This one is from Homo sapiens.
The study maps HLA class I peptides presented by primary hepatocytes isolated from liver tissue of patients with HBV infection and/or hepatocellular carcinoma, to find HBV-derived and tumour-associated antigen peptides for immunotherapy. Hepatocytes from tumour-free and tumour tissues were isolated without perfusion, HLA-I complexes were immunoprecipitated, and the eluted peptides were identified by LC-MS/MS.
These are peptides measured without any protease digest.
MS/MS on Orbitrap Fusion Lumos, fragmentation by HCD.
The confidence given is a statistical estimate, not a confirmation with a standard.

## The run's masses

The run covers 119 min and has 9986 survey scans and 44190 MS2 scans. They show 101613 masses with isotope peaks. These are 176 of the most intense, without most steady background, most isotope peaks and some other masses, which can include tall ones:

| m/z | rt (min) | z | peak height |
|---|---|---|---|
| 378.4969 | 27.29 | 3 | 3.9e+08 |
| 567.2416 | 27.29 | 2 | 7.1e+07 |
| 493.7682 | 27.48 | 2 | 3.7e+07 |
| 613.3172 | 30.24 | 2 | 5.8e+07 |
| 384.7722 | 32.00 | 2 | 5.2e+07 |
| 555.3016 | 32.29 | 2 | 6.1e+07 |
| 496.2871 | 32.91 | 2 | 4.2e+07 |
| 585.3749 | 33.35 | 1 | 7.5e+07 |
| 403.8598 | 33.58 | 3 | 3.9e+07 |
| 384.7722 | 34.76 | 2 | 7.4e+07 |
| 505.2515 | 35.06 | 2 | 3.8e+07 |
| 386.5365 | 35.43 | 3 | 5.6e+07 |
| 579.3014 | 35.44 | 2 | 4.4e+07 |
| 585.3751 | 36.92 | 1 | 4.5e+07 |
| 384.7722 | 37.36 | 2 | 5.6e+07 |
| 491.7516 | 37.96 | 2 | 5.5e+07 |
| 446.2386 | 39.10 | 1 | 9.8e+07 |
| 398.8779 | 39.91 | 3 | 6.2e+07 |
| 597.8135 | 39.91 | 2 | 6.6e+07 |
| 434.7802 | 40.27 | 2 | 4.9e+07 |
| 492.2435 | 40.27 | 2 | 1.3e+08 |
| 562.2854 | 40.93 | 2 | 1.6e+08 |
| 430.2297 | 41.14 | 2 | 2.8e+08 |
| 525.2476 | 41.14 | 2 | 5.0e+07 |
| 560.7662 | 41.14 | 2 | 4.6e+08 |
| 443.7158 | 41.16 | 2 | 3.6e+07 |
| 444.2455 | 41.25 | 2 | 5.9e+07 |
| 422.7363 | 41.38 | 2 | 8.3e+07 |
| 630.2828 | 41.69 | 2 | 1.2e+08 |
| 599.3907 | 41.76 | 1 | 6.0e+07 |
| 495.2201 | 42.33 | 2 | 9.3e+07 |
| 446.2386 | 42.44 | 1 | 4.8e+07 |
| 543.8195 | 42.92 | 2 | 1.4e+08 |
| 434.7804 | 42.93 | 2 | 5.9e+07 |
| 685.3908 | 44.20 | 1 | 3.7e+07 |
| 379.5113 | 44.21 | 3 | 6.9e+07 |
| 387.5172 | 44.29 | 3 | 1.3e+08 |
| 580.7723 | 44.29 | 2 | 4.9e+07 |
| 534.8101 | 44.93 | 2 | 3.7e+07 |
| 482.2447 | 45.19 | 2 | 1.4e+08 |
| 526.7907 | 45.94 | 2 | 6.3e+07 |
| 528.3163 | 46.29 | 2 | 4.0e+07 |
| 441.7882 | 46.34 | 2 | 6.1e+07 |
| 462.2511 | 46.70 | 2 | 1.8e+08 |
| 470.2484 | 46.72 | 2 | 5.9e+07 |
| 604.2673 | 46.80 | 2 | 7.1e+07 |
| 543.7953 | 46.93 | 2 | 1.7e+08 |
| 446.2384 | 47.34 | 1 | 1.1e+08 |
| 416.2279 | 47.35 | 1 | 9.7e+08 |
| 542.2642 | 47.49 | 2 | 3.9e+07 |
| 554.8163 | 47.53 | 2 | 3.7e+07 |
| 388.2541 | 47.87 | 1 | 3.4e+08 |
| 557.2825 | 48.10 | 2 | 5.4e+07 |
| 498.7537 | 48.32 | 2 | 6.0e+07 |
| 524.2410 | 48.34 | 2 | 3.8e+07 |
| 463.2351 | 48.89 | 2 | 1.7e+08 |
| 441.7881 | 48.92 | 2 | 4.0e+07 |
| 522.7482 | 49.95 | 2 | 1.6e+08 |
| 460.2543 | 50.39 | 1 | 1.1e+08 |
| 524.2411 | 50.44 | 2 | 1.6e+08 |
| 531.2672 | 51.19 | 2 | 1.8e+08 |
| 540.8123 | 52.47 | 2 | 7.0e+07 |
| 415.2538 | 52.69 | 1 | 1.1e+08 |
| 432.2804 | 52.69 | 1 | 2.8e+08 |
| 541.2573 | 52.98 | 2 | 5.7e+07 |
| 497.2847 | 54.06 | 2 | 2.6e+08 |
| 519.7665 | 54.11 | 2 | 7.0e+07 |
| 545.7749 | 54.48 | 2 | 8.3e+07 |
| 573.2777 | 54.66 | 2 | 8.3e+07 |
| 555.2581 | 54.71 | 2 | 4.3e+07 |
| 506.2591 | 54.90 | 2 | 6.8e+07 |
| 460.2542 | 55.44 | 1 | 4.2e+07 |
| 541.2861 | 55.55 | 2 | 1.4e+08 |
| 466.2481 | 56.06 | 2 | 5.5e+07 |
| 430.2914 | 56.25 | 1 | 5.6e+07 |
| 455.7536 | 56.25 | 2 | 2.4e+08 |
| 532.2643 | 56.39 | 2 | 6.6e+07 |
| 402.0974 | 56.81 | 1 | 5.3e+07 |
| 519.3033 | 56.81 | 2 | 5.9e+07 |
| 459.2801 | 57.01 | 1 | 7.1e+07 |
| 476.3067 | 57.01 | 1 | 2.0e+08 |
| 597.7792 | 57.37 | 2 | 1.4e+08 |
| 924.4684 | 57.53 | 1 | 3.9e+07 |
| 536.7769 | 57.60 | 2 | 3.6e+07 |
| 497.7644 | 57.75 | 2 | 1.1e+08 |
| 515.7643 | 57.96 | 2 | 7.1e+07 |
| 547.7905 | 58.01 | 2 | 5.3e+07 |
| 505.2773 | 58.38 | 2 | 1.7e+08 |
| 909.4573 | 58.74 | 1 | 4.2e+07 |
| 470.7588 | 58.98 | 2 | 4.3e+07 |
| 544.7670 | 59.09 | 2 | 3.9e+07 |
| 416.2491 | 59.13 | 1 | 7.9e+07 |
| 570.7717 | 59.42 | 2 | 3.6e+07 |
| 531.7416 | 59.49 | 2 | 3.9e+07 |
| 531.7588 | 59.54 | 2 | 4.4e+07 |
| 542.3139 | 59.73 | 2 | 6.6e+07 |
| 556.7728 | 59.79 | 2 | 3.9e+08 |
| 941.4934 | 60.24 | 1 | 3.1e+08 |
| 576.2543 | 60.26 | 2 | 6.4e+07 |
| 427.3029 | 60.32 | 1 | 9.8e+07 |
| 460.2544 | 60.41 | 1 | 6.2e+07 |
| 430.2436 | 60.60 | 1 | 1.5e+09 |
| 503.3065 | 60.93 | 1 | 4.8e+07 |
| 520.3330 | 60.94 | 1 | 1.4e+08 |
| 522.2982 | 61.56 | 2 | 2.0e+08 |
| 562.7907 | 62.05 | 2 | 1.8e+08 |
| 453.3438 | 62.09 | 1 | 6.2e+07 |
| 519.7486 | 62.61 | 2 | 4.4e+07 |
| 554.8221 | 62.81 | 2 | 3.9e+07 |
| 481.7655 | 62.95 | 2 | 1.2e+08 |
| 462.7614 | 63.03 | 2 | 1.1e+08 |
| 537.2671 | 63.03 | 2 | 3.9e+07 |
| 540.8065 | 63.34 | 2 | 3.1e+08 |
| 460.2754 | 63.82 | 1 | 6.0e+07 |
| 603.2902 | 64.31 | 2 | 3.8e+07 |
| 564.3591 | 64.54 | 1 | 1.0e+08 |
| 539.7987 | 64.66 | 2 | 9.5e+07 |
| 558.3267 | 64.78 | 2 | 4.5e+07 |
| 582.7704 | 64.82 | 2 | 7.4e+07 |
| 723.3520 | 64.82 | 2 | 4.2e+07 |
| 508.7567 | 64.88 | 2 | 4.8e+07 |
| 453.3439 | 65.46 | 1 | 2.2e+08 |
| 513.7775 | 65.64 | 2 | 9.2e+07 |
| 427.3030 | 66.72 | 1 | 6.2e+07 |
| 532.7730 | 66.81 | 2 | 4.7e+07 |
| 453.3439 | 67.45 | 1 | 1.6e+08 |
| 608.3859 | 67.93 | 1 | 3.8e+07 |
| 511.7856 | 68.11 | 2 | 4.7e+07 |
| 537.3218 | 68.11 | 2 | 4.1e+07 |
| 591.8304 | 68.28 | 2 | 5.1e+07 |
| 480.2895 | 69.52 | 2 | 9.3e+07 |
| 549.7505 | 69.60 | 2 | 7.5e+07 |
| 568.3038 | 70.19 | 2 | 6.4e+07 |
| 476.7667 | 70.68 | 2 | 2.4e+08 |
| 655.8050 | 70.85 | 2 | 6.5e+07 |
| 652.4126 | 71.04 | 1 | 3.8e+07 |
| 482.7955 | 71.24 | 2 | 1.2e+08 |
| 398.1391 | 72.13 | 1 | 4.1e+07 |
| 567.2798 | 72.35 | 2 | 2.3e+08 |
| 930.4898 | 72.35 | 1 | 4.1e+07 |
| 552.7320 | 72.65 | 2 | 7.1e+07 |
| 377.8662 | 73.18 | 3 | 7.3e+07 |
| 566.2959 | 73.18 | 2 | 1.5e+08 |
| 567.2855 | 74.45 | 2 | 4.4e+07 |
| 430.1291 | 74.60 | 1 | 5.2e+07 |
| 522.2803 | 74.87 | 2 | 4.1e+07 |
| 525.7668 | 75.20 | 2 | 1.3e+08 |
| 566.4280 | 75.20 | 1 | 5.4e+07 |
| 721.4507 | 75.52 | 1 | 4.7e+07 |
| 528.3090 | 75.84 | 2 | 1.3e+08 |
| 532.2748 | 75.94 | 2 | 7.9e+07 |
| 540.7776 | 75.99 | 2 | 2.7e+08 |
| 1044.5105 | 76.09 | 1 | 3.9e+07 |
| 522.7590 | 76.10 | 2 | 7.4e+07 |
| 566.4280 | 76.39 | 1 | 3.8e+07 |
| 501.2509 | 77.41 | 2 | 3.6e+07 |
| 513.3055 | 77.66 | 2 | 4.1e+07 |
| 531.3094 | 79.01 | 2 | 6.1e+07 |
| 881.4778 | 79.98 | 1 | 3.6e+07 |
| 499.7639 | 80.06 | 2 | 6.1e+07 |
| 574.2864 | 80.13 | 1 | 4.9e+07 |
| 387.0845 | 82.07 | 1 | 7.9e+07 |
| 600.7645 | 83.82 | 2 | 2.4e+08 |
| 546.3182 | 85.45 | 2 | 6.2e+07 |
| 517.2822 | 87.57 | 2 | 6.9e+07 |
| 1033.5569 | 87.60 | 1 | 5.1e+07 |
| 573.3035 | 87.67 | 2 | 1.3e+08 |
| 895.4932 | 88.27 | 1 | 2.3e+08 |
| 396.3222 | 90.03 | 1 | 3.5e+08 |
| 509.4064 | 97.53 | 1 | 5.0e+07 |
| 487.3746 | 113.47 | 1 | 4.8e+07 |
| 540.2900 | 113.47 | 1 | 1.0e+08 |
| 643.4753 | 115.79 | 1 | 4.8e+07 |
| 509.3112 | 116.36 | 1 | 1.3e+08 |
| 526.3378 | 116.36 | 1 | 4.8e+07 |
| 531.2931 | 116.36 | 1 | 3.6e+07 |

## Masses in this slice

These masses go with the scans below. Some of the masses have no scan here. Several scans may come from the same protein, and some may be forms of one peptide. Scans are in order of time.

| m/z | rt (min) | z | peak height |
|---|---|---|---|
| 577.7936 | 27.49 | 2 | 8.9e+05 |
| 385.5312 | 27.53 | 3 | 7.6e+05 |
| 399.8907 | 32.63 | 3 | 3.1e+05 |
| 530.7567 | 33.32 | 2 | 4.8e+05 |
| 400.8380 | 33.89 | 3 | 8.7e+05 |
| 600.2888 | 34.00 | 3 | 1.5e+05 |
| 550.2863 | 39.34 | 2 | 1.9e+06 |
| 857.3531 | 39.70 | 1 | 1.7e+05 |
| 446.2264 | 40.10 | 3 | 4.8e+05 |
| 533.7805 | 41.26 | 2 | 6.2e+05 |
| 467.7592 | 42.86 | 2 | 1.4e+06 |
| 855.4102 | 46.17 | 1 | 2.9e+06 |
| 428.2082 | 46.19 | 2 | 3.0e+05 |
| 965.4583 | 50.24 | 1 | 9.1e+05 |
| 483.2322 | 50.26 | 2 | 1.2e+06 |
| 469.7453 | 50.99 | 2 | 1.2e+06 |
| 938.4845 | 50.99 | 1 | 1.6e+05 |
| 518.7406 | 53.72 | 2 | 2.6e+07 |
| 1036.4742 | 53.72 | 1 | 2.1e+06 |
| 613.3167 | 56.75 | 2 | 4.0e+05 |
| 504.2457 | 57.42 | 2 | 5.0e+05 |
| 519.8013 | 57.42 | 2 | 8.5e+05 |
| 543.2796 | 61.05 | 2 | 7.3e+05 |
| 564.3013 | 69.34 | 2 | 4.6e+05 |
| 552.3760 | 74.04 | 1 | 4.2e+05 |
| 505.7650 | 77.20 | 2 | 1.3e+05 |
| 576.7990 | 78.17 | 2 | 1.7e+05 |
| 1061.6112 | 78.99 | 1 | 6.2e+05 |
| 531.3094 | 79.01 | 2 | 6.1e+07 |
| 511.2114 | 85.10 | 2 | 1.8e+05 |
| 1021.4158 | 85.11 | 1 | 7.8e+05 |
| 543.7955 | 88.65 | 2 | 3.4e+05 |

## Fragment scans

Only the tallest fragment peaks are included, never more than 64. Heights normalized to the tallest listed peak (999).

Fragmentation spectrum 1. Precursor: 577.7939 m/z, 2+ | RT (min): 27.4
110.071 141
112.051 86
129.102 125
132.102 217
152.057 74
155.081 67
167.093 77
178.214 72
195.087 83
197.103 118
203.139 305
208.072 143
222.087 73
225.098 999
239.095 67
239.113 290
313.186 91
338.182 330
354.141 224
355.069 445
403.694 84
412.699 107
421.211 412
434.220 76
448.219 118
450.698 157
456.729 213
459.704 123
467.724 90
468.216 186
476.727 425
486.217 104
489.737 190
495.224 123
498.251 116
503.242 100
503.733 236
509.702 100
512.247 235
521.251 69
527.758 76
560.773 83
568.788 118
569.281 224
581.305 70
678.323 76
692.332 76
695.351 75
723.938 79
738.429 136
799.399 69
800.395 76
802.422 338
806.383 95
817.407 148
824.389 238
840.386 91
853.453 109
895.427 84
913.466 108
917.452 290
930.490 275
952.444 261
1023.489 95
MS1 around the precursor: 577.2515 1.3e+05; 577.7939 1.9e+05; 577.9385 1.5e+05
Leading candidate: SHIKDNEQAL (secure)
Protein: Mesoderm induction early response protein 1 (MIER1, Q8N108)
Annotated peaks:
- 132.102: y1
- 203.139: y2
- 817.407: y7
- 930.490: y8
- 225.098: b2
- 338.182: b3
- 581.305: b5
- 695.351: b6
- 824.389: b7
- 412.699: b7^2+
- 952.444: b8
- 476.727: b8^2+
- 1023.489: b9
- 512.247: b9^2+
- 313.186: y3-H2O
- 799.399: y7-H2O
- 913.466: y8-NH3
- 678.323: b6-NH3
- 806.383: b7-H2O
- 403.694: b7-H2O^2+
- 467.724: b8-H2O^2+
- 468.216: b8-NH3^2+
- 503.242: b9-H2O^2+
- 503.733: b9-NH3^2+
- 197.103: a2
- 568.788: precursor-H2O^2+
- 569.281: precursor-NH3^2+
- 110.071: H immonium

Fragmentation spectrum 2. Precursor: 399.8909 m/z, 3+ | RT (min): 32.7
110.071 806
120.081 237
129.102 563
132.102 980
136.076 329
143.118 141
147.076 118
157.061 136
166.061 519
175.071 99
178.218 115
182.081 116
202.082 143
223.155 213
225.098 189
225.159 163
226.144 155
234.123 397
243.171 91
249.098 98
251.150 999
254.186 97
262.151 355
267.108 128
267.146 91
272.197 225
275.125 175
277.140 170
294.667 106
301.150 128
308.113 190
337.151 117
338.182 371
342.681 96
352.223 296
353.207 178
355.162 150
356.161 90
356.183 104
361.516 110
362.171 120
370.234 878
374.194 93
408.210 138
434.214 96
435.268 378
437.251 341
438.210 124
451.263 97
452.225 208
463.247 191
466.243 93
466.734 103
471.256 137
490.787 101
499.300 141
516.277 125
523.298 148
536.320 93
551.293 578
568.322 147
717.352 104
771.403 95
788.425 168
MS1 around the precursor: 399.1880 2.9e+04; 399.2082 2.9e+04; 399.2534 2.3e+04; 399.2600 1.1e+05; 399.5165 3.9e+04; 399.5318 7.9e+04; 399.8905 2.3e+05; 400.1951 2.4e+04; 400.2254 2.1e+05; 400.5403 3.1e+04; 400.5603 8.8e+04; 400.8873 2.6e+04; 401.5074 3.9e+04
Leading candidate: IHSNVKSSNVL (probable)
Protein: Interleukin-1 receptor-associated kinase-like 2 (IRAK2, O43187)
Annotated peaks:
- 132.102: y1
- 251.150: b2
- 338.182: b3
- 452.225: b4
- 551.293: b5
- 434.214: b4-H2O
- 267.146: b5-H2O^2+
- 223.155: a2
- 523.298: a5
- 301.150: SNV internal
- 438.210: HSNV internal
- 110.071: H immonium

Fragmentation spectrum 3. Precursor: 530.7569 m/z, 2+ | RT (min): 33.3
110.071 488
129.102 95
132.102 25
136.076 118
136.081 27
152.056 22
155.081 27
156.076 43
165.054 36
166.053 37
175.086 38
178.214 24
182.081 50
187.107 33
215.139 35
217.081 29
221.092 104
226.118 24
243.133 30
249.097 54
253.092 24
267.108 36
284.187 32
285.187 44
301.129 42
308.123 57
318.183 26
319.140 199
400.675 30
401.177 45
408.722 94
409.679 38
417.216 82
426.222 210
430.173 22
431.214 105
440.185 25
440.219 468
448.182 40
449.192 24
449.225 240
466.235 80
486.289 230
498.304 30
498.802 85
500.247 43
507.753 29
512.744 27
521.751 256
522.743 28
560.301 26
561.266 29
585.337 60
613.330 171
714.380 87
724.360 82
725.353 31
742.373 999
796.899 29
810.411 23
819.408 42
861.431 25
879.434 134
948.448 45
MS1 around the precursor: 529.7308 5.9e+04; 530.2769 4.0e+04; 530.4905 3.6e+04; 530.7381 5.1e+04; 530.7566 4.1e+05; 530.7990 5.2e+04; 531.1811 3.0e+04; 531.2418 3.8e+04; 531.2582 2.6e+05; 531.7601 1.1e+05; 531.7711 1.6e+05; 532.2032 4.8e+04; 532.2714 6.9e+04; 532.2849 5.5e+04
Leading candidate: EDRVIEHY (secure)
Protein: FERM domain-containing protein 4B (FRMD4B, Q9Y2L6) (or a close relative)
Annotated peaks:
- 182.081: y1
- 319.140: y2
- 448.182: y3
- 561.266: y4
- 408.722: y6^2+
- 466.235: y7^2+
- 401.177: b3
- 500.247: b4
- 613.330: b5
- 742.373: b6
- 879.434: b7
- 440.219: b7^2+
- 301.129: y2-H2O
- 430.173: y3-H2O
- 724.360: b6-H2O
- 725.353: b6-NH3
- 431.214: b7-H2O^2+
- 217.081: a2
- 585.337: a5
- 714.380: a6
- 521.751: precursor-H2O^2+
- 215.139: IE-CO internal
- 243.133: IE internal
- 249.097: EH-H2O internal
- 267.108: EH internal
- 498.304: RVIE internal
- 110.071: H immonium
- 136.076: Y immonium

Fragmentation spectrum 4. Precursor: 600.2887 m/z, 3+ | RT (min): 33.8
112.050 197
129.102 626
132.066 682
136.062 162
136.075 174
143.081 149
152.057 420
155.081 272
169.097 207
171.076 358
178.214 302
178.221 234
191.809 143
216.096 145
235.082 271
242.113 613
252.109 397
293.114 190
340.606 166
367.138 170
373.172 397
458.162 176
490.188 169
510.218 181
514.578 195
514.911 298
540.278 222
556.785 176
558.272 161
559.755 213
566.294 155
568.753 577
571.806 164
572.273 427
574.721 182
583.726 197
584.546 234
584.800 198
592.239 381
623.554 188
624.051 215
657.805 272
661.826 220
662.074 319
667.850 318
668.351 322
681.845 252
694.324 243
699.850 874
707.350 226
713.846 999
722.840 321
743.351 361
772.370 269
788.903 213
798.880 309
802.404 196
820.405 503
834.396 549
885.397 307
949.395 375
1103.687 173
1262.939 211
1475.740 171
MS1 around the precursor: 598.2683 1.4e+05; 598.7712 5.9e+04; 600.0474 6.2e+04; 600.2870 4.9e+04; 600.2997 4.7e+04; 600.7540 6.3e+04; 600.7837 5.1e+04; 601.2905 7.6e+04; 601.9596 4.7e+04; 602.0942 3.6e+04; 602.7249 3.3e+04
Leading candidate: unassigned

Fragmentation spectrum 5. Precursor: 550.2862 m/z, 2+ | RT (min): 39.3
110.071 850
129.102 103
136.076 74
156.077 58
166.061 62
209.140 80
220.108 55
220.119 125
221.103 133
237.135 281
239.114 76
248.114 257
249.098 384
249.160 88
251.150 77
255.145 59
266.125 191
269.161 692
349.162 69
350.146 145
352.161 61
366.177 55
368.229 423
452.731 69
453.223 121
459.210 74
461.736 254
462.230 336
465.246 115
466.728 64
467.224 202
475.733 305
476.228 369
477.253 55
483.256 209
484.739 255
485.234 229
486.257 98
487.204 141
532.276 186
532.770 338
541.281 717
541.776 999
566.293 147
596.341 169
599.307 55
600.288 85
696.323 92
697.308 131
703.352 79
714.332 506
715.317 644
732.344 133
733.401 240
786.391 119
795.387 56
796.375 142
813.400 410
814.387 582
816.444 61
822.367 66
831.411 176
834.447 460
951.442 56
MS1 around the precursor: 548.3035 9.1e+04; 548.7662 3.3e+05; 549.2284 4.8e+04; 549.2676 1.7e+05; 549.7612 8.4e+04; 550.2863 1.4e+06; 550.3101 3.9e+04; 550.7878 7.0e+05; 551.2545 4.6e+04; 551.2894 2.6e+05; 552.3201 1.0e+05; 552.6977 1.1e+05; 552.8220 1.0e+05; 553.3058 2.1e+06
Leading candidate: QHTHIDVHI (secure)
Protein: Transmembrane protein 176A (TMEM176A, Q96HP8)
Annotated peaks:
- 269.161: y2
- 368.229: y3
- 483.256: y4
- 596.341: y5
- 733.401: y6
- 834.447: y7
- 486.257: y8^2+
- 266.125: b2
- 732.344: b6
- 831.411: b7
- 484.739: b8^2+
- 251.150: y2-H2O
- 465.246: y4-H2O
- 816.444: y7-H2O
- 477.253: y8-H2O^2+
- 248.114: b2-H2O
- 249.098: b2-NH3
- 349.162: b3-H2O
- 350.146: b3-NH3
- 487.204: b4-NH3
- 599.307: b5-H2O
- 600.288: b5-NH3
- 714.332: b6-H2O
- 715.317: b6-NH3
- 813.400: b7-H2O
- 814.387: b7-NH3
- 951.442: b8-NH3
- 475.733: b8-H2O^2+
- 476.228: b8-NH3^2+
- 541.281: precursor-H2O^2+
- 541.776: precursor-NH3^2+
- 209.140: VH-CO internal
- 221.103: HT-H2O internal
- 237.135: VH internal
- 239.114: HT internal
- 352.161: DVH internal
- 366.177: HID internal
- 467.224: THID internal
- 110.071: H immonium

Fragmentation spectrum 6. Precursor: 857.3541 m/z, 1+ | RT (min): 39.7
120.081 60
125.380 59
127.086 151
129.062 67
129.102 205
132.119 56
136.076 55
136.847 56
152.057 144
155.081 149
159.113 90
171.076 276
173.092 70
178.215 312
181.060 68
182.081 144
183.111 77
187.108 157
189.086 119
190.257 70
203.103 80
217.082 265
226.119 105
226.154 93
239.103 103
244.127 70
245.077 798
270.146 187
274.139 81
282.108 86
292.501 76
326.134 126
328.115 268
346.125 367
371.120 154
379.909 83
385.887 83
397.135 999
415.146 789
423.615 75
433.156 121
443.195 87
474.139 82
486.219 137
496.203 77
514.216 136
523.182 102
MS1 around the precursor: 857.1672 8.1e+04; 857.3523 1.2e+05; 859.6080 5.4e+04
Leading candidate: DETSVSGY (secure)
Protein: Regulator of nonsense transcripts 1 (UPF1, Q92900)
Annotated peaks:
- 182.081: y1
- 239.103: y2
- 326.134: y3
- 245.077: b2
- 346.125: b3
- 433.156: b4
- 415.146: b4-H2O
- 514.216: b5-H2O
- 217.082: a2
- 226.119: VSG-H2O internal
- 244.127: VSG internal
- 274.139: SVS internal
- 136.076: Y immonium

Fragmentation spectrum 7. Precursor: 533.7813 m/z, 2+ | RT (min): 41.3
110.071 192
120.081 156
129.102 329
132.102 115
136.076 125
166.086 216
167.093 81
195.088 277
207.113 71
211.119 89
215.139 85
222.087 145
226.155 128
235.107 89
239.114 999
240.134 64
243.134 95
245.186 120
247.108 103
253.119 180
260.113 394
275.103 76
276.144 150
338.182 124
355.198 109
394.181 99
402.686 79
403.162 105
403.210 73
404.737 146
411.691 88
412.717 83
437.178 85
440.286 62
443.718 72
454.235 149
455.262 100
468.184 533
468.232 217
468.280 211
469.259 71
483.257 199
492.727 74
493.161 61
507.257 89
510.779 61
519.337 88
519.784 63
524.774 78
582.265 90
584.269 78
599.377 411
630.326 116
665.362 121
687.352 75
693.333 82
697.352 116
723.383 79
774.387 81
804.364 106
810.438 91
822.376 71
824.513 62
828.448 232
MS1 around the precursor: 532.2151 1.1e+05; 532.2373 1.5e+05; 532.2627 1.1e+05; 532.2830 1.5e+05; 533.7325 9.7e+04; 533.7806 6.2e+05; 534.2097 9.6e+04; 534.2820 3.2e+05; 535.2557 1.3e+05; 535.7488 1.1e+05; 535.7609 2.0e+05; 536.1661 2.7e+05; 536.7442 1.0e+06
Leading candidate: THNDPKELL (secure)
Protein: Glutamate--cysteine ligase regulatory subunit (GCLM, P48507)
Annotated peaks:
- 132.102: y1
- 245.186: y2
- 599.377: y5
- 828.448: y7
- 483.257: y8^2+
- 239.114: b2
- 468.184: b4
- 693.333: b6
- 822.376: b7
- 411.691: b7^2+
- 468.232: b8^2+
- 810.438: y7-H2O
- 804.364: b7-H2O
- 402.686: b7-H2O^2+
- 211.119: a2
- 524.774: precursor-H2O^2+
- 215.139: EL-CO internal
- 226.155: PK internal
- 243.134: EL internal
- 355.198: PKE internal
- 468.280: PKEL internal
- 110.071: H immonium

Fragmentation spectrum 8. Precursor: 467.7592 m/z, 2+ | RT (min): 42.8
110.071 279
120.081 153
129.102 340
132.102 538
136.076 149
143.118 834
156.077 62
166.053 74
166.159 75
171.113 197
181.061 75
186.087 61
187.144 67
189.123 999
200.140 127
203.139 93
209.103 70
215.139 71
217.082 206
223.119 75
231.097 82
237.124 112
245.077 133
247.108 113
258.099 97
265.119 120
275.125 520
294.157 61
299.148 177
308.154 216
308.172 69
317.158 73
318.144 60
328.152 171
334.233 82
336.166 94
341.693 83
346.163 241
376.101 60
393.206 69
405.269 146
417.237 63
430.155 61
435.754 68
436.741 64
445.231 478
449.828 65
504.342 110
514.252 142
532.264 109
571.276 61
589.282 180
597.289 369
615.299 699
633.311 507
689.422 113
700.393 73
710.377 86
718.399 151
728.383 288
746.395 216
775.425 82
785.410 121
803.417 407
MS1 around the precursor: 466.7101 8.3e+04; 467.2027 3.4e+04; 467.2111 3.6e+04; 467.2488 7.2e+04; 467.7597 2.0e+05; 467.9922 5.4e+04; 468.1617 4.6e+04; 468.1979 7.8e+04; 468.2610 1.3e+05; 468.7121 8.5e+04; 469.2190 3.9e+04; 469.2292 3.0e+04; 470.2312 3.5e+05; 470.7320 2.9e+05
Leading candidate: HHAVSTLGI (secure)
Protein: Inactive hydroxysteroid dehydrogenase-like protein 1 (HSDL1, Q3SXM5)
Annotated peaks:
- 132.102: y1
- 189.123: y2
- 275.125: b2
- 346.163: b3
- 445.231: b4
- 223.119: b4^2+
- 532.264: b5
- 633.311: b6
- 317.158: b6^2+
- 746.395: b7
- 803.417: b8
- 171.113: y2-H2O
- 328.152: b3-H2O
- 514.252: b5-H2O
- 615.299: b6-H2O
- 308.154: b6-H2O^2+
- 728.383: b7-H2O
- 785.410: b8-H2O
- 393.206: b8-H2O^2+
- 417.237: a4
- 718.399: a7
- 775.425: a8
- 187.144: TL-CO internal
- 209.103: HA internal
- 215.139: TL internal
- 308.172: HAV internal
- 110.071: H immonium

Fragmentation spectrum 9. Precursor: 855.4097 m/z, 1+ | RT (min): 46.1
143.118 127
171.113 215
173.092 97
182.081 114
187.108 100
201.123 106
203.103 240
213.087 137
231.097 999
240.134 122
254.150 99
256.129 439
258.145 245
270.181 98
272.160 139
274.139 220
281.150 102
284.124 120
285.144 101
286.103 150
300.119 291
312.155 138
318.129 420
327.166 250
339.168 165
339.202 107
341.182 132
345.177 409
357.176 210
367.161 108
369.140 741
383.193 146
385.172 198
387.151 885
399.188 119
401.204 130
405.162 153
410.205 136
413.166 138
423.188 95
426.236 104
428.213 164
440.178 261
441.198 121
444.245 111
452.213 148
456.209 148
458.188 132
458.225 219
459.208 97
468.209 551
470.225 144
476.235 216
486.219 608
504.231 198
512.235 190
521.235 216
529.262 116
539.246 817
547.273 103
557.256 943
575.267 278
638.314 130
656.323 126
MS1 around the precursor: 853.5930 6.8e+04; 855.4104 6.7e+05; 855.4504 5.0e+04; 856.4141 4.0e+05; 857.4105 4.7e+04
Leading candidate: TESSVAVY (probable)
Protein: Asparagine--tRNA ligase, cytoplasmic (NARS1, O43776)
Annotated peaks:
- 182.081: y1
- 281.150: y2
- 231.097: b2
- 318.129: b3
- 405.162: b4
- 504.231: b5
- 575.267: b6
- 387.151: b4-H2O
- 486.219: b5-H2O
- 557.256: b6-H2O
- 656.323: b7-H2O
- 203.103: a2
- 476.235: a5
- 547.273: a6
- 240.134: SVA-H2O internal
- 256.129: SSV-H2O internal
- 258.145: SVA internal
- 270.181: VAV internal
- 274.139: SSV internal
- 345.177: SSVA internal

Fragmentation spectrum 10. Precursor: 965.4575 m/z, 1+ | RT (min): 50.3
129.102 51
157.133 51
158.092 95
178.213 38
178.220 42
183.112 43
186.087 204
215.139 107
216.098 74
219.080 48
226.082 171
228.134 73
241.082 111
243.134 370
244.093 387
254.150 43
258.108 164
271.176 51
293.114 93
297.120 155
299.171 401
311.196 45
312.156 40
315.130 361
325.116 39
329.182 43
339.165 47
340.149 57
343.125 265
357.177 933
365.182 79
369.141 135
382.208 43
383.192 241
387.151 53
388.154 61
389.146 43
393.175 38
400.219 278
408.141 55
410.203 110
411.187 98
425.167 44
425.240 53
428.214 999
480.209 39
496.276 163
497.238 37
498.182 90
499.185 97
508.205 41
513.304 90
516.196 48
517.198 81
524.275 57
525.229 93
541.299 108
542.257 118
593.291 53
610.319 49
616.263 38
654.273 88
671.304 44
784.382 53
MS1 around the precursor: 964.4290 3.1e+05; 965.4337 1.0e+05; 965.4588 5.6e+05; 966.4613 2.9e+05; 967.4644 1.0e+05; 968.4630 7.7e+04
Leading candidate: IENAINEY (secure)
Protein: FERM domain-containing protein 4B (FRMD4B, Q9Y2L6)
Annotated peaks:
- 425.167: y3
- 243.134: b2
- 357.177: b3
- 428.214: b4
- 541.299: b5
- 784.382: b7
- 293.114: y2-H2O
- 410.203: b4-H2O
- 411.187: b4-NH3
- 524.275: b5-NH3
- 215.139: a2
- 329.182: a3
- 400.219: a4
- 513.304: a5
- 297.120: ENA-H2O internal
- 299.171: NAI internal
- 315.130: ENA internal

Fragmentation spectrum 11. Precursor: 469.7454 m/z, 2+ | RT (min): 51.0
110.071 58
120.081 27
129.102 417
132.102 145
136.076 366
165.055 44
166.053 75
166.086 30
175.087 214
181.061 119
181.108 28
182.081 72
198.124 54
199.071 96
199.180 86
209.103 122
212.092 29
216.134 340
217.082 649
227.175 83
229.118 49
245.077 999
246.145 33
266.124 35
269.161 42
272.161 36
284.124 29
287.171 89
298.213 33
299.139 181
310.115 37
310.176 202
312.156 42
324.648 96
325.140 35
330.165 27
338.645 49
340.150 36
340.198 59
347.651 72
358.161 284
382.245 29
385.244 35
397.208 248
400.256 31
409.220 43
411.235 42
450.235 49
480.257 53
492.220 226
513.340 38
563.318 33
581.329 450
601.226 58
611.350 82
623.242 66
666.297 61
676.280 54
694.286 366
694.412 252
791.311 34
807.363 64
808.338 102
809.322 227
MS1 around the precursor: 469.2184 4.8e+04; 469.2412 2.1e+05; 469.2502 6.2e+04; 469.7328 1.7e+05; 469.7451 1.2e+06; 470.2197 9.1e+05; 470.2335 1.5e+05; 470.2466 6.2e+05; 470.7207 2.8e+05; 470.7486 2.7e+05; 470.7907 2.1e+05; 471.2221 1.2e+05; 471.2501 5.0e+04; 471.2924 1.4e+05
Leading candidate: DELLASKY (secure)
Protein: Regulator of G-protein signaling 2 (RGS2, P41220)
Annotated peaks:
- 182.081: y1
- 310.176: y2
- 397.208: y3
- 581.329: y5
- 694.412: y6
- 245.077: b2
- 358.161: b3
- 450.235: y4-H2O
- 563.318: y5-H2O
- 340.150: b3-H2O
- 217.082: a2
- 330.165: a3
- 198.124: SK-H2O internal
- 199.180: LL-CO internal
- 216.134: SK internal
- 227.175: LL internal
- 269.161: ASK-H2O internal
- 272.161: LAS internal
- 287.171: ASK internal
- 298.213: LLA internal
- 385.244: LLAS internal
- 400.256: LASK internal
- 136.076: Y immonium

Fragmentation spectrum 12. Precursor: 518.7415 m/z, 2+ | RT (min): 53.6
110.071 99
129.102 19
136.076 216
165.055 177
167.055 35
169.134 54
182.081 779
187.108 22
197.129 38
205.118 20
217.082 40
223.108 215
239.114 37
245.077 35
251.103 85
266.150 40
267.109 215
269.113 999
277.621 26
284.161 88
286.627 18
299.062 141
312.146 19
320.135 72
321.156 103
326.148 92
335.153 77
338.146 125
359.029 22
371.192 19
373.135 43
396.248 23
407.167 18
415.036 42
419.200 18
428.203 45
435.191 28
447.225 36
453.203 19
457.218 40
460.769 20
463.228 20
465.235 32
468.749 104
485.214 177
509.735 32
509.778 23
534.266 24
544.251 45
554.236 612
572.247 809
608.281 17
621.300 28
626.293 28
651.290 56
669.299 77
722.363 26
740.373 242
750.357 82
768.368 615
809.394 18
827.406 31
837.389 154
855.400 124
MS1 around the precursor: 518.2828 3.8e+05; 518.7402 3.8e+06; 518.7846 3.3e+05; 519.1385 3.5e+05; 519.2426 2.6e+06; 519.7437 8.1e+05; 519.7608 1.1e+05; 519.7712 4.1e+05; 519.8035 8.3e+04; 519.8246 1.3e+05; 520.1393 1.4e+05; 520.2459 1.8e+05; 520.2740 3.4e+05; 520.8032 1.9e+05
Leading candidate: HEAFSPVSY (secure)
Protein: Coagulation factor XII (F12, P00748)
Annotated peaks:
- 182.081: y1
- 269.113: y2
- 465.235: y4
- 267.109: b2
- 338.146: b3
- 485.214: b4
- 572.247: b5
- 286.627: b5^2+
- 669.299: b6
- 335.153: b6^2+
- 768.368: b7
- 855.400: b8
- 428.203: b8^2+
- 251.103: y2-H2O
- 447.225: y4-H2O
- 320.135: b3-H2O
- 554.236: b5-H2O
- 277.621: b5-H2O^2+
- 651.290: b6-H2O
- 326.148: b6-H2O^2+
- 750.357: b7-H2O
- 837.389: b8-H2O
- 419.200: b8-H2O^2+
- 239.114: a2
- 457.218: a4
- 544.251: a5
- 740.373: a7
- 827.406: a8
- 509.735: precursor-H2O^2+
- 169.134: PV-CO internal
- 187.108: VS internal
- 197.129: PV internal
- 266.150: SPV-H2O internal
- 284.161: SPV internal
- 371.192: SPVS internal
- 435.191: EAFS internal
- 110.071: H immonium
- 136.076: Y immonium

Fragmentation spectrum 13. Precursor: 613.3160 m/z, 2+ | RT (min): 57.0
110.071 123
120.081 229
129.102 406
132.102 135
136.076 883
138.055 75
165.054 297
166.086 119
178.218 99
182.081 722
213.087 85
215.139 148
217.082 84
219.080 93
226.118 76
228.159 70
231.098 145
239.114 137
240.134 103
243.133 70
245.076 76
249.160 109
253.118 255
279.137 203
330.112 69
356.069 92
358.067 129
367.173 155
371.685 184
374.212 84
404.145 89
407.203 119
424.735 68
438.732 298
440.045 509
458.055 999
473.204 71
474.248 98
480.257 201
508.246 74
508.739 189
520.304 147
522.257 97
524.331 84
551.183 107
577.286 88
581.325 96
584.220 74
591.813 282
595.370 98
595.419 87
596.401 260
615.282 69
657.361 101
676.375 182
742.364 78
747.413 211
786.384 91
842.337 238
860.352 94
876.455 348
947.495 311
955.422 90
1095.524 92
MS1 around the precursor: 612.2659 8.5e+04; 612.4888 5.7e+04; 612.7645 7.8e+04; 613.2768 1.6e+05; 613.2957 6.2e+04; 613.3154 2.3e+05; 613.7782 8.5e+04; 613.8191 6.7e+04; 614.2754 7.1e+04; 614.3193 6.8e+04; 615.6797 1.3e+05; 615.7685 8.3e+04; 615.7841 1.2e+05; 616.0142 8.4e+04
Leading candidate: THQLPVAEAM[+15.9949]L (secure)
Protein: Phosphofurin acidic cluster sorting protein 1 (PACS1, Q6VY07)
Annotated peaks:
- 132.102: y1
- 279.137: y2
- 239.114: b2
- 367.173: b3
- 480.257: b4
- 676.375: b6
- 747.413: b7
- 374.212: b7^2+
- 876.455: b8
- 438.732: b8^2+
- 947.495: b9
- 474.248: b9^2+
- 215.139: y2-CH4SO
- 615.282: PVAEAM[+15.9949] internal
- 110.071: H immonium

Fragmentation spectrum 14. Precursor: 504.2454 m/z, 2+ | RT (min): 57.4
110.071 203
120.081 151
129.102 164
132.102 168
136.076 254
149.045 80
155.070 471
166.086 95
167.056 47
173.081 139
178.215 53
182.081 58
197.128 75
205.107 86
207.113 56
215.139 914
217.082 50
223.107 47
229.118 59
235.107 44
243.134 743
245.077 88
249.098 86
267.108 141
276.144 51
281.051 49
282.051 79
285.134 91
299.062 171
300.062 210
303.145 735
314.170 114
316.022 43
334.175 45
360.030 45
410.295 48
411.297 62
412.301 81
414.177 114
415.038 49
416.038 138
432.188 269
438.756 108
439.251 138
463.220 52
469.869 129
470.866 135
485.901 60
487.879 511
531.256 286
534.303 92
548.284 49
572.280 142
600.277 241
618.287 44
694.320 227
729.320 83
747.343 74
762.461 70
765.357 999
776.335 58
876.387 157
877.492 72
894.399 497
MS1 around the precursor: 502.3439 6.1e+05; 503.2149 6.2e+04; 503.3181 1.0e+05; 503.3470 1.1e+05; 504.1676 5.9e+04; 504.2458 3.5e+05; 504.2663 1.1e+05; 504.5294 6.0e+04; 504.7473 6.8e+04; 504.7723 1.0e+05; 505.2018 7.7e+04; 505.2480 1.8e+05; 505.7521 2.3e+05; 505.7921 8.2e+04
Leading candidate: IEAYVEHF (secure)
Protein: Protein-associating with the carboxyl-terminal domain of ezrin (SCYL3, Q8IZE3)
Annotated peaks:
- 166.086: y1
- 303.145: y2
- 432.188: y3
- 531.256: y4
- 694.320: y5
- 765.357: y6
- 894.399: y7
- 243.134: b2
- 314.170: b3
- 285.134: y2-H2O
- 414.177: y3-H2O
- 747.343: y6-H2O
- 876.387: y7-H2O
- 215.139: a2
- 207.113: AY-CO internal
- 229.118: VE internal
- 235.107: AY internal
- 249.098: EH-H2O internal
- 267.108: EH internal
- 334.175: AYV internal
- 463.220: EAYV internal
- 110.071: H immonium
- 120.081: F immonium
- 136.076: Y immonium

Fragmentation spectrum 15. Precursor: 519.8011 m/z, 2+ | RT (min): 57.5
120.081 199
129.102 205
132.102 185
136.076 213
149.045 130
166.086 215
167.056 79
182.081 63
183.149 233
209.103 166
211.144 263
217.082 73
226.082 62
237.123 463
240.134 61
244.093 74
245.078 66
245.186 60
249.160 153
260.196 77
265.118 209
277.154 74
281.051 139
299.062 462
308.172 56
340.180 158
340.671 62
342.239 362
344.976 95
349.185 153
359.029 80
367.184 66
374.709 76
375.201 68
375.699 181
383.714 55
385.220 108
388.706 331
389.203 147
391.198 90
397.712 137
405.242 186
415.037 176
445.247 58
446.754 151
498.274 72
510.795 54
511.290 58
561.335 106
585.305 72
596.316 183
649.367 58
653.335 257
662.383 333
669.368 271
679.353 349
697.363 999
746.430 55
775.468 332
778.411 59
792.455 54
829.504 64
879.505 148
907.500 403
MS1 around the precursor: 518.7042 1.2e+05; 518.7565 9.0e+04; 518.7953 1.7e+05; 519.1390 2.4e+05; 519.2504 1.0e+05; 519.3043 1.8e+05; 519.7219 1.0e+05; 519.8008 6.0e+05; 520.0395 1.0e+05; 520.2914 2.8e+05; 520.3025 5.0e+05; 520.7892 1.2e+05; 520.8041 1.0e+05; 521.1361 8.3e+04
Leading candidate: LRDPNTPII (uncertain) or LRDPNTPLL (uncertain)
Protein: Transcobalamin-2 (TCN2, P20062) (or a close relative)
Annotated peaks for the first candidate:
- 132.102: y1
- 245.186: y2
- 342.239: y3
- 385.220: b3
- 596.316: b5
- 697.363: b6
- 349.185: b6^2+
- 397.712: b7^2+
- 907.500: b8
- 679.353: b6-H2O
- 340.180: b6-H2O^2+
- 340.671: b6-NH3^2+
- 388.706: b7-H2O^2+
- 389.203: b7-NH3^2+
- 445.247: b8-H2O^2+
- 669.368: a6
- 879.505: a8
- 510.795: precursor-H2O^2+
- 511.290: precursor-NH3^2+

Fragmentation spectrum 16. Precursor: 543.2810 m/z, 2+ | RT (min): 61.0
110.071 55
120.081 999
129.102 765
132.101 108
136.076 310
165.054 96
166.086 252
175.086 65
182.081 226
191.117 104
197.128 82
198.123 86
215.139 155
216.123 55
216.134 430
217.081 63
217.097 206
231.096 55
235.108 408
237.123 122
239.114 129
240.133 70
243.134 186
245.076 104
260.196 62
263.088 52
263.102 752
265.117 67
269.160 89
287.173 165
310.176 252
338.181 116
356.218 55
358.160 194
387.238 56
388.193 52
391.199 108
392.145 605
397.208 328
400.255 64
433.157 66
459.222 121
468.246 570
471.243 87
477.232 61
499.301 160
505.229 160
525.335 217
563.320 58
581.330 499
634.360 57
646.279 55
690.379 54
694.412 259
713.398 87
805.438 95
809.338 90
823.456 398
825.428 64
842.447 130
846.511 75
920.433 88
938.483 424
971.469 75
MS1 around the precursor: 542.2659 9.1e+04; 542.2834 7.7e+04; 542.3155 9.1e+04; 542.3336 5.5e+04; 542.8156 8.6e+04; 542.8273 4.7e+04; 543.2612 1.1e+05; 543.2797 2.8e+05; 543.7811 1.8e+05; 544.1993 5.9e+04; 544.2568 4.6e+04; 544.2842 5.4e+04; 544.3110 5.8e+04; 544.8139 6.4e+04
Compared with scan 11, this peptide measures about 147.07 Da heavier. The peaks in common include scan 11's y1, y2, y3, y5 and y6. Shifted by that mass: that scan's b2 to 392.145 (b3 here), b3 to 505.229 (b4 here).
Leading candidate: FDELLASKY (secure)
Protein: Regulator of G-protein signaling 2 (RGS2, P41220)
Annotated peaks:
- 182.081: y1
- 310.176: y2
- 397.208: y3
- 468.246: y4
- 581.330: y5
- 694.412: y6
- 823.456: y7
- 938.483: y8
- 263.102: b2
- 392.145: b3
- 505.229: b4
- 563.320: y5-H2O
- 805.438: y7-H2O
- 235.108: a2
- 477.232: a4
- 198.123: SK-H2O internal
- 215.139: EL-CO internal
- 216.134: SK internal
- 217.081: DE-CO internal
- 243.134: EL internal
- 245.076: DE internal
- 269.160: ASK-H2O internal
- 287.173: ASK internal
- 356.218: ELL internal
- 358.160: DEL internal
- 400.255: LASK internal
- 471.243: DELL internal
- 120.081: F immonium
- 136.076: Y immonium

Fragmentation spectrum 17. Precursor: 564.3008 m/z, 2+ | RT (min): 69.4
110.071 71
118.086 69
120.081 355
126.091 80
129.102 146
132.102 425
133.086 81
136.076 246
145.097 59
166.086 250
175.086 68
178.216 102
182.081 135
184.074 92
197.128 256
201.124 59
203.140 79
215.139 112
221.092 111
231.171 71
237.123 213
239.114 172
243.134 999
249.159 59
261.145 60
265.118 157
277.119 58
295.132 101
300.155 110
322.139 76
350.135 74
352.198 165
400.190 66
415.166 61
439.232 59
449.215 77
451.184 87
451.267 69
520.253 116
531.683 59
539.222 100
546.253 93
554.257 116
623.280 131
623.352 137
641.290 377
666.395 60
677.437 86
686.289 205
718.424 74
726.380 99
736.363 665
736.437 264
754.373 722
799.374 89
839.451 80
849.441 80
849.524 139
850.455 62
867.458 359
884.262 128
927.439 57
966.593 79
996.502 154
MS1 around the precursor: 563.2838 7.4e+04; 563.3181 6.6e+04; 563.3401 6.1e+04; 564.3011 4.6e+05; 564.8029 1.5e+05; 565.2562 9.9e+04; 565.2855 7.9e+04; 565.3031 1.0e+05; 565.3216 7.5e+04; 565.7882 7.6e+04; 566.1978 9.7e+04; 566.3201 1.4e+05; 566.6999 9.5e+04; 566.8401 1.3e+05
Leading candidate: THISDSIIEI (secure)
Protein: Protein cramped-like (CRAMP1, Q96RY5)
Annotated peaks:
- 132.102: y1
- 261.145: y2
- 239.114: b2
- 352.198: b3
- 439.232: b4
- 554.257: b5
- 641.290: b6
- 754.373: b7
- 867.458: b8
- 996.502: b9
- 243.134: y2-H2O
- 623.280: b6-H2O
- 736.363: b7-H2O
- 849.441: b8-H2O
- 726.380: a7
- 201.124: IS internal
- 110.071: H immonium

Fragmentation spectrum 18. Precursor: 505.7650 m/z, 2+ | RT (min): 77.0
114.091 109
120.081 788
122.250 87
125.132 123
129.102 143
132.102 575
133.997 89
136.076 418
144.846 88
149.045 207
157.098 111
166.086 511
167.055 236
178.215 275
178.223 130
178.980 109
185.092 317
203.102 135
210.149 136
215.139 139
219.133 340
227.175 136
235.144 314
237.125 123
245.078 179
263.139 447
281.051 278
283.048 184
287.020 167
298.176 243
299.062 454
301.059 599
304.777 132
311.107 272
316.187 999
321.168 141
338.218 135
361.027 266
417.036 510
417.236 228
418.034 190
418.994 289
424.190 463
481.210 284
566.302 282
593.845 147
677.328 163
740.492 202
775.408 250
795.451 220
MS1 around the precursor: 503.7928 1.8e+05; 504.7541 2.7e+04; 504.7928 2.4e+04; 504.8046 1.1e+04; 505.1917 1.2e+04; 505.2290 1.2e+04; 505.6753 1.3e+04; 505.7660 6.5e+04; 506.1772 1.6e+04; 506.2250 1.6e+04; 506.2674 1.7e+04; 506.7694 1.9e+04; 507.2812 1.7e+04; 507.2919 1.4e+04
Leading candidate: M[+15.9949]YLGITPSI (secure)
Protein: Trafficking protein particle complex subunit 3 (TRAPPC3, O43617)
Annotated peaks:
- 132.102: y1
- 219.133: y2
- 316.187: y3
- 417.236: y4
- 311.107: b2
- 424.190: b3
- 481.210: b4
- 114.091: y1-H2O
- 298.176: y3-H2O
- 677.328: b6-H2O
- 136.076: Y immonium

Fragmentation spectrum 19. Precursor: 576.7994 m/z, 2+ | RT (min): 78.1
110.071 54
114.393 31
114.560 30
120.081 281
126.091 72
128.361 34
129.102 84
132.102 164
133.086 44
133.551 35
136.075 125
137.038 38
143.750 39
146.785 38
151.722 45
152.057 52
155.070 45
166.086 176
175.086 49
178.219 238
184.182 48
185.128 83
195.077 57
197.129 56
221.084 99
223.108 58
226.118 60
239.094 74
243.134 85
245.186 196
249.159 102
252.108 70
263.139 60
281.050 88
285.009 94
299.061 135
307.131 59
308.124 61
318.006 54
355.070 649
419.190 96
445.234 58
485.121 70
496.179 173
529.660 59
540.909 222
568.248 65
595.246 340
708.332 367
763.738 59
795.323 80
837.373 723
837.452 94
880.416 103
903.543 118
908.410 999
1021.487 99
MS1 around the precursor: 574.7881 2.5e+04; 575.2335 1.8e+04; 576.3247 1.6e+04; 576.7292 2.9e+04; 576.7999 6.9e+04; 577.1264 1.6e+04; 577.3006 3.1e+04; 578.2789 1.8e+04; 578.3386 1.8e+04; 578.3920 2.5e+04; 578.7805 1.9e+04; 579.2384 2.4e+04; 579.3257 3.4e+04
Leading candidate: NHDEVLEALL (secure)
Protein: Ankyrin repeat and SOCS box protein 2 (ASB2, Q96Q27)
Annotated peaks:
- 132.102: y1
- 245.186: y2
- 252.108: b2
- 496.179: b4
- 595.246: b5
- 708.332: b6
- 837.373: b7
- 419.190: b7^2+
- 908.410: b8
- 1021.487: b9
- 880.416: a8
- 185.128: AL internal
- 243.134: LE internal
- 110.071: H immonium

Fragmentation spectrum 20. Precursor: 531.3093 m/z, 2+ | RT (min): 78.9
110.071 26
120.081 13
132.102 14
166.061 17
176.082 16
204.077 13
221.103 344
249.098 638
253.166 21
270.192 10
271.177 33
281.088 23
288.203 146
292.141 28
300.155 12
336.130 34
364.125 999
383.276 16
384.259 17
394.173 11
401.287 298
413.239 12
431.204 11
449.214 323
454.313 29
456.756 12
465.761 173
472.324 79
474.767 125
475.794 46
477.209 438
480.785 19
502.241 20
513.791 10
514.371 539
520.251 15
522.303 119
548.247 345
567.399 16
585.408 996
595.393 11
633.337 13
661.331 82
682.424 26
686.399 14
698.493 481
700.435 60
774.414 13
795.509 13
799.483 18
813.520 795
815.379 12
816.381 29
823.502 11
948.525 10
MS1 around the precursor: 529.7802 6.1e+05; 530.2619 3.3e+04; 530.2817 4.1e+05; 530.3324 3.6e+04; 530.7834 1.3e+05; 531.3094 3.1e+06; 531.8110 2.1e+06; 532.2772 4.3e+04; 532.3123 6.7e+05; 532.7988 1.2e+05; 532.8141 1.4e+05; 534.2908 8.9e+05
Leading candidate: [-17.0265]-QHDLALLRL (secure)
Protein: Coagulation factor XII (F12, P00748)
Annotated peaks:
- 132.102: y1
- 288.203: y2
- 401.287: y3
- 514.371: y4
- 585.408: y5
- 698.493: y6
- 813.520: y7
- 475.794: y8^2+
- 249.098: b2
- 364.125: b3
- 477.209: b4
- 548.247: b5
- 661.331: b6
- 774.414: b7
- 465.761: b8^2+
- 270.192: y2-H2O
- 271.177: y2-NH3
- 383.276: y3-H2O
- 384.259: y3-NH3
- 795.509: y7-H2O
- 456.756: b8-H2O^2+
- 221.103: a2
- 336.130: a3
- 449.214: a4
- 520.251: a5
- 633.337: a6
- 522.303: precursor-H2O^2+
- 300.155: DLA internal
- 413.239: DLAL internal
- 454.313: ALLR internal
- 110.071: H immonium

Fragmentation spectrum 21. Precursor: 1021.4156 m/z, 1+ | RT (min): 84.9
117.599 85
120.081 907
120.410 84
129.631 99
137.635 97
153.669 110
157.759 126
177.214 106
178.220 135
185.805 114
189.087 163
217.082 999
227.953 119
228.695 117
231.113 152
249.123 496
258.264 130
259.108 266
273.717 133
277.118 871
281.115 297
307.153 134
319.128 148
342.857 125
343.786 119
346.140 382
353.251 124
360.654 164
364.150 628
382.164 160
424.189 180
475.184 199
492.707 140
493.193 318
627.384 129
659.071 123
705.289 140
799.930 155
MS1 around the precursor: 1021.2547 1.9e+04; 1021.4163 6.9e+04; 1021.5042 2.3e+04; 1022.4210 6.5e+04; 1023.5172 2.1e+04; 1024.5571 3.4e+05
Leading candidate: SEFEFTDF (secure)
Protein: Regulator of nonsense transcripts 1 (UPF1, Q92900)
Annotated peaks:
- 281.115: y2
- 382.164: y3
- 217.082: b2
- 364.150: b3
- 493.193: b4
- 475.184: b4-H2O
- 189.087: a2
- 231.113: FT-H2O internal
- 249.123: FT internal
- 259.108: EF-H2O internal
- 277.118: EF internal
- 424.189: FEF internal
- 120.081: F immonium

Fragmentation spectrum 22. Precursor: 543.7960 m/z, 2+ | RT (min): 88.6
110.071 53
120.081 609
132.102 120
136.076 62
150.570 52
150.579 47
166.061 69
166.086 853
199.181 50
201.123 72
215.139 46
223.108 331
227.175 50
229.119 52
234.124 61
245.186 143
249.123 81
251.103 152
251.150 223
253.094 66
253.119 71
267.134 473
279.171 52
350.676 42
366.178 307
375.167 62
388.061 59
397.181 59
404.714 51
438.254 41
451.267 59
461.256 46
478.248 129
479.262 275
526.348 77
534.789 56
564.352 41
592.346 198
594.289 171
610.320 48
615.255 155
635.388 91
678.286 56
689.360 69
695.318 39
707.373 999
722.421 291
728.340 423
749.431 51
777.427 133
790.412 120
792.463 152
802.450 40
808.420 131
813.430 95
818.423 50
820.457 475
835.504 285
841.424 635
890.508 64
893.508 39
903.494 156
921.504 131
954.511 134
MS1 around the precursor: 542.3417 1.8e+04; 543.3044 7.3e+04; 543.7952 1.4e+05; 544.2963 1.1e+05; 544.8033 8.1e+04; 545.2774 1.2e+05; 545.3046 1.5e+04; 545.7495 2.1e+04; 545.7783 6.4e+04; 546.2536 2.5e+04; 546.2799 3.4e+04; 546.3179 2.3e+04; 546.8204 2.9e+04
Leading candidate: IHDILDLTF (secure)
Protein: E3 ubiquitin-protein ligase HECW2 (HECW2, Q9P2P5)
Annotated peaks:
- 166.086: y1
- 267.134: y2
- 251.150: b2
- 366.178: b3
- 479.262: b4
- 592.346: b5
- 707.373: b6
- 820.457: b7
- 921.504: b8
- 461.256: b8^2+
- 249.123: y2-H2O
- 818.423: y7-H2O
- 478.248: y8-H2O^2+
- 689.360: b6-H2O
- 802.450: b7-H2O
- 903.494: b8-H2O
- 451.267: a4
- 564.352: a5
- 792.463: a7
- 893.508: a8
- 534.789: precursor-H2O^2+
- 199.181: IL-CO internal
- 201.123: DI-CO internal
- 215.139: LT internal
- 227.175: IL internal
- 229.119: DI internal
- 253.094: HD internal
- 110.071: H immonium
- 120.081: F immonium

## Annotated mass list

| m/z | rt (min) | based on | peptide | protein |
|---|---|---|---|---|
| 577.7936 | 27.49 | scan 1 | SHIKDNEQAL | MIER1 |
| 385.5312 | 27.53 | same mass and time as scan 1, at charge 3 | SHIKDNEQAL | MIER1 |
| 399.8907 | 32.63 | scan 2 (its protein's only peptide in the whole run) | IHSNVKSSNVL | IRAK2 (rests on one peptide) |
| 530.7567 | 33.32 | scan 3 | EDRVIEHY | FRMD4B (or a close relative) |
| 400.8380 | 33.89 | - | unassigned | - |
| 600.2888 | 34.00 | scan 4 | unassigned | - |
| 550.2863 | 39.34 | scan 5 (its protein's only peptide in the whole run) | QHTHIDVHI | TMEM176A (rests on one peptide) |
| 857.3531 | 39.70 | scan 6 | DETSVSGY | UPF1 |
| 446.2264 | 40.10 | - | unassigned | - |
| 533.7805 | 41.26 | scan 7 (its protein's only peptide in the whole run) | THNDPKELL | GCLM (rests on one peptide) |
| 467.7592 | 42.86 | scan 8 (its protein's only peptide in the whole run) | HHAVSTLGI | HSDL1 (rests on one peptide) |
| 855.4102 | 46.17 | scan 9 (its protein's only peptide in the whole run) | TESSVAVY | NARS1 (rests on one peptide) |
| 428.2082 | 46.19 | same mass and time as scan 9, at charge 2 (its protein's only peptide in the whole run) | TESSVAVY | NARS1 (rests on one peptide) |
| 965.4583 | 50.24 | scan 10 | IENAINEY | FRMD4B |
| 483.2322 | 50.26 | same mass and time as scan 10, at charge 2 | IENAINEY | FRMD4B |
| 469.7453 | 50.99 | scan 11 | DELLASKY | RGS2 |
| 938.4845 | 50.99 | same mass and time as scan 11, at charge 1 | DELLASKY | RGS2 |
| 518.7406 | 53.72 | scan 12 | HEAFSPVSY | F12 |
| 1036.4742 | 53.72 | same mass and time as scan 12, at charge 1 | HEAFSPVSY | F12 |
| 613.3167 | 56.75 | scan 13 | THQLPVAEAM[+15.9949]L | PACS1 |
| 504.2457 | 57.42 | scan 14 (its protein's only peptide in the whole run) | IEAYVEHF | SCYL3 (rests on one peptide) |
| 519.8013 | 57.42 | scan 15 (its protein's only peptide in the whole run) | LRDPNTPII (I or L uncertain) | TCN2 (or a close relative) (rests on one peptide) |
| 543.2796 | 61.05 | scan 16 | FDELLASKY | RGS2 |
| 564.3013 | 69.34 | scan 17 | THISDSIIEI | CRAMP1 |
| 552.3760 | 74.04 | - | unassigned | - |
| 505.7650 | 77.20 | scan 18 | M[+15.9949]YLGITPSI | TRAPPC3 |
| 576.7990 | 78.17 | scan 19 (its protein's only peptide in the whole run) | NHDEVLEALL | ASB2 (rests on one peptide) |
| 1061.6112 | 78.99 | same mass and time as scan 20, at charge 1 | [-17.0265]-QHDLALLRL | F12 |
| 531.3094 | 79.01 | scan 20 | [-17.0265]-QHDLALLRL | F12 |
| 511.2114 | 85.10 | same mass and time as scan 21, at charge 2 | SEFEFTDF | UPF1 |
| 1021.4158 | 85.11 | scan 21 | SEFEFTDF | UPF1 |
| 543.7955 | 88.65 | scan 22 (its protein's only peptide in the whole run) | IHDILDLTF | HECW2 (rests on one peptide) |

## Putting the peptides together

- Scans 3 and 10: 2 peptides of FERM domain-containing protein 4B (FRMD4B, Q9Y2L6). These scans cover residues 223-230 and 548-555 of its 1034 residues. 1 of the peptides could also come from a close relative.
- Scans 6 and 21: 2 peptides of Regulator of nonsense transcripts 1 (UPF1, Q92900). These scans cover residues 31-38 and 444-451 of its 1129 residues.
- Scans 11 and 16: 2 peptides of Regulator of G-protein signaling 2 (RGS2, P41220). These scans cover residues 84-92 of its 211 residues.
- Scans 12 and 20: 2 peptides of Coagulation factor XII (F12, P00748). These scans cover residues 450-467 of its 615 residues.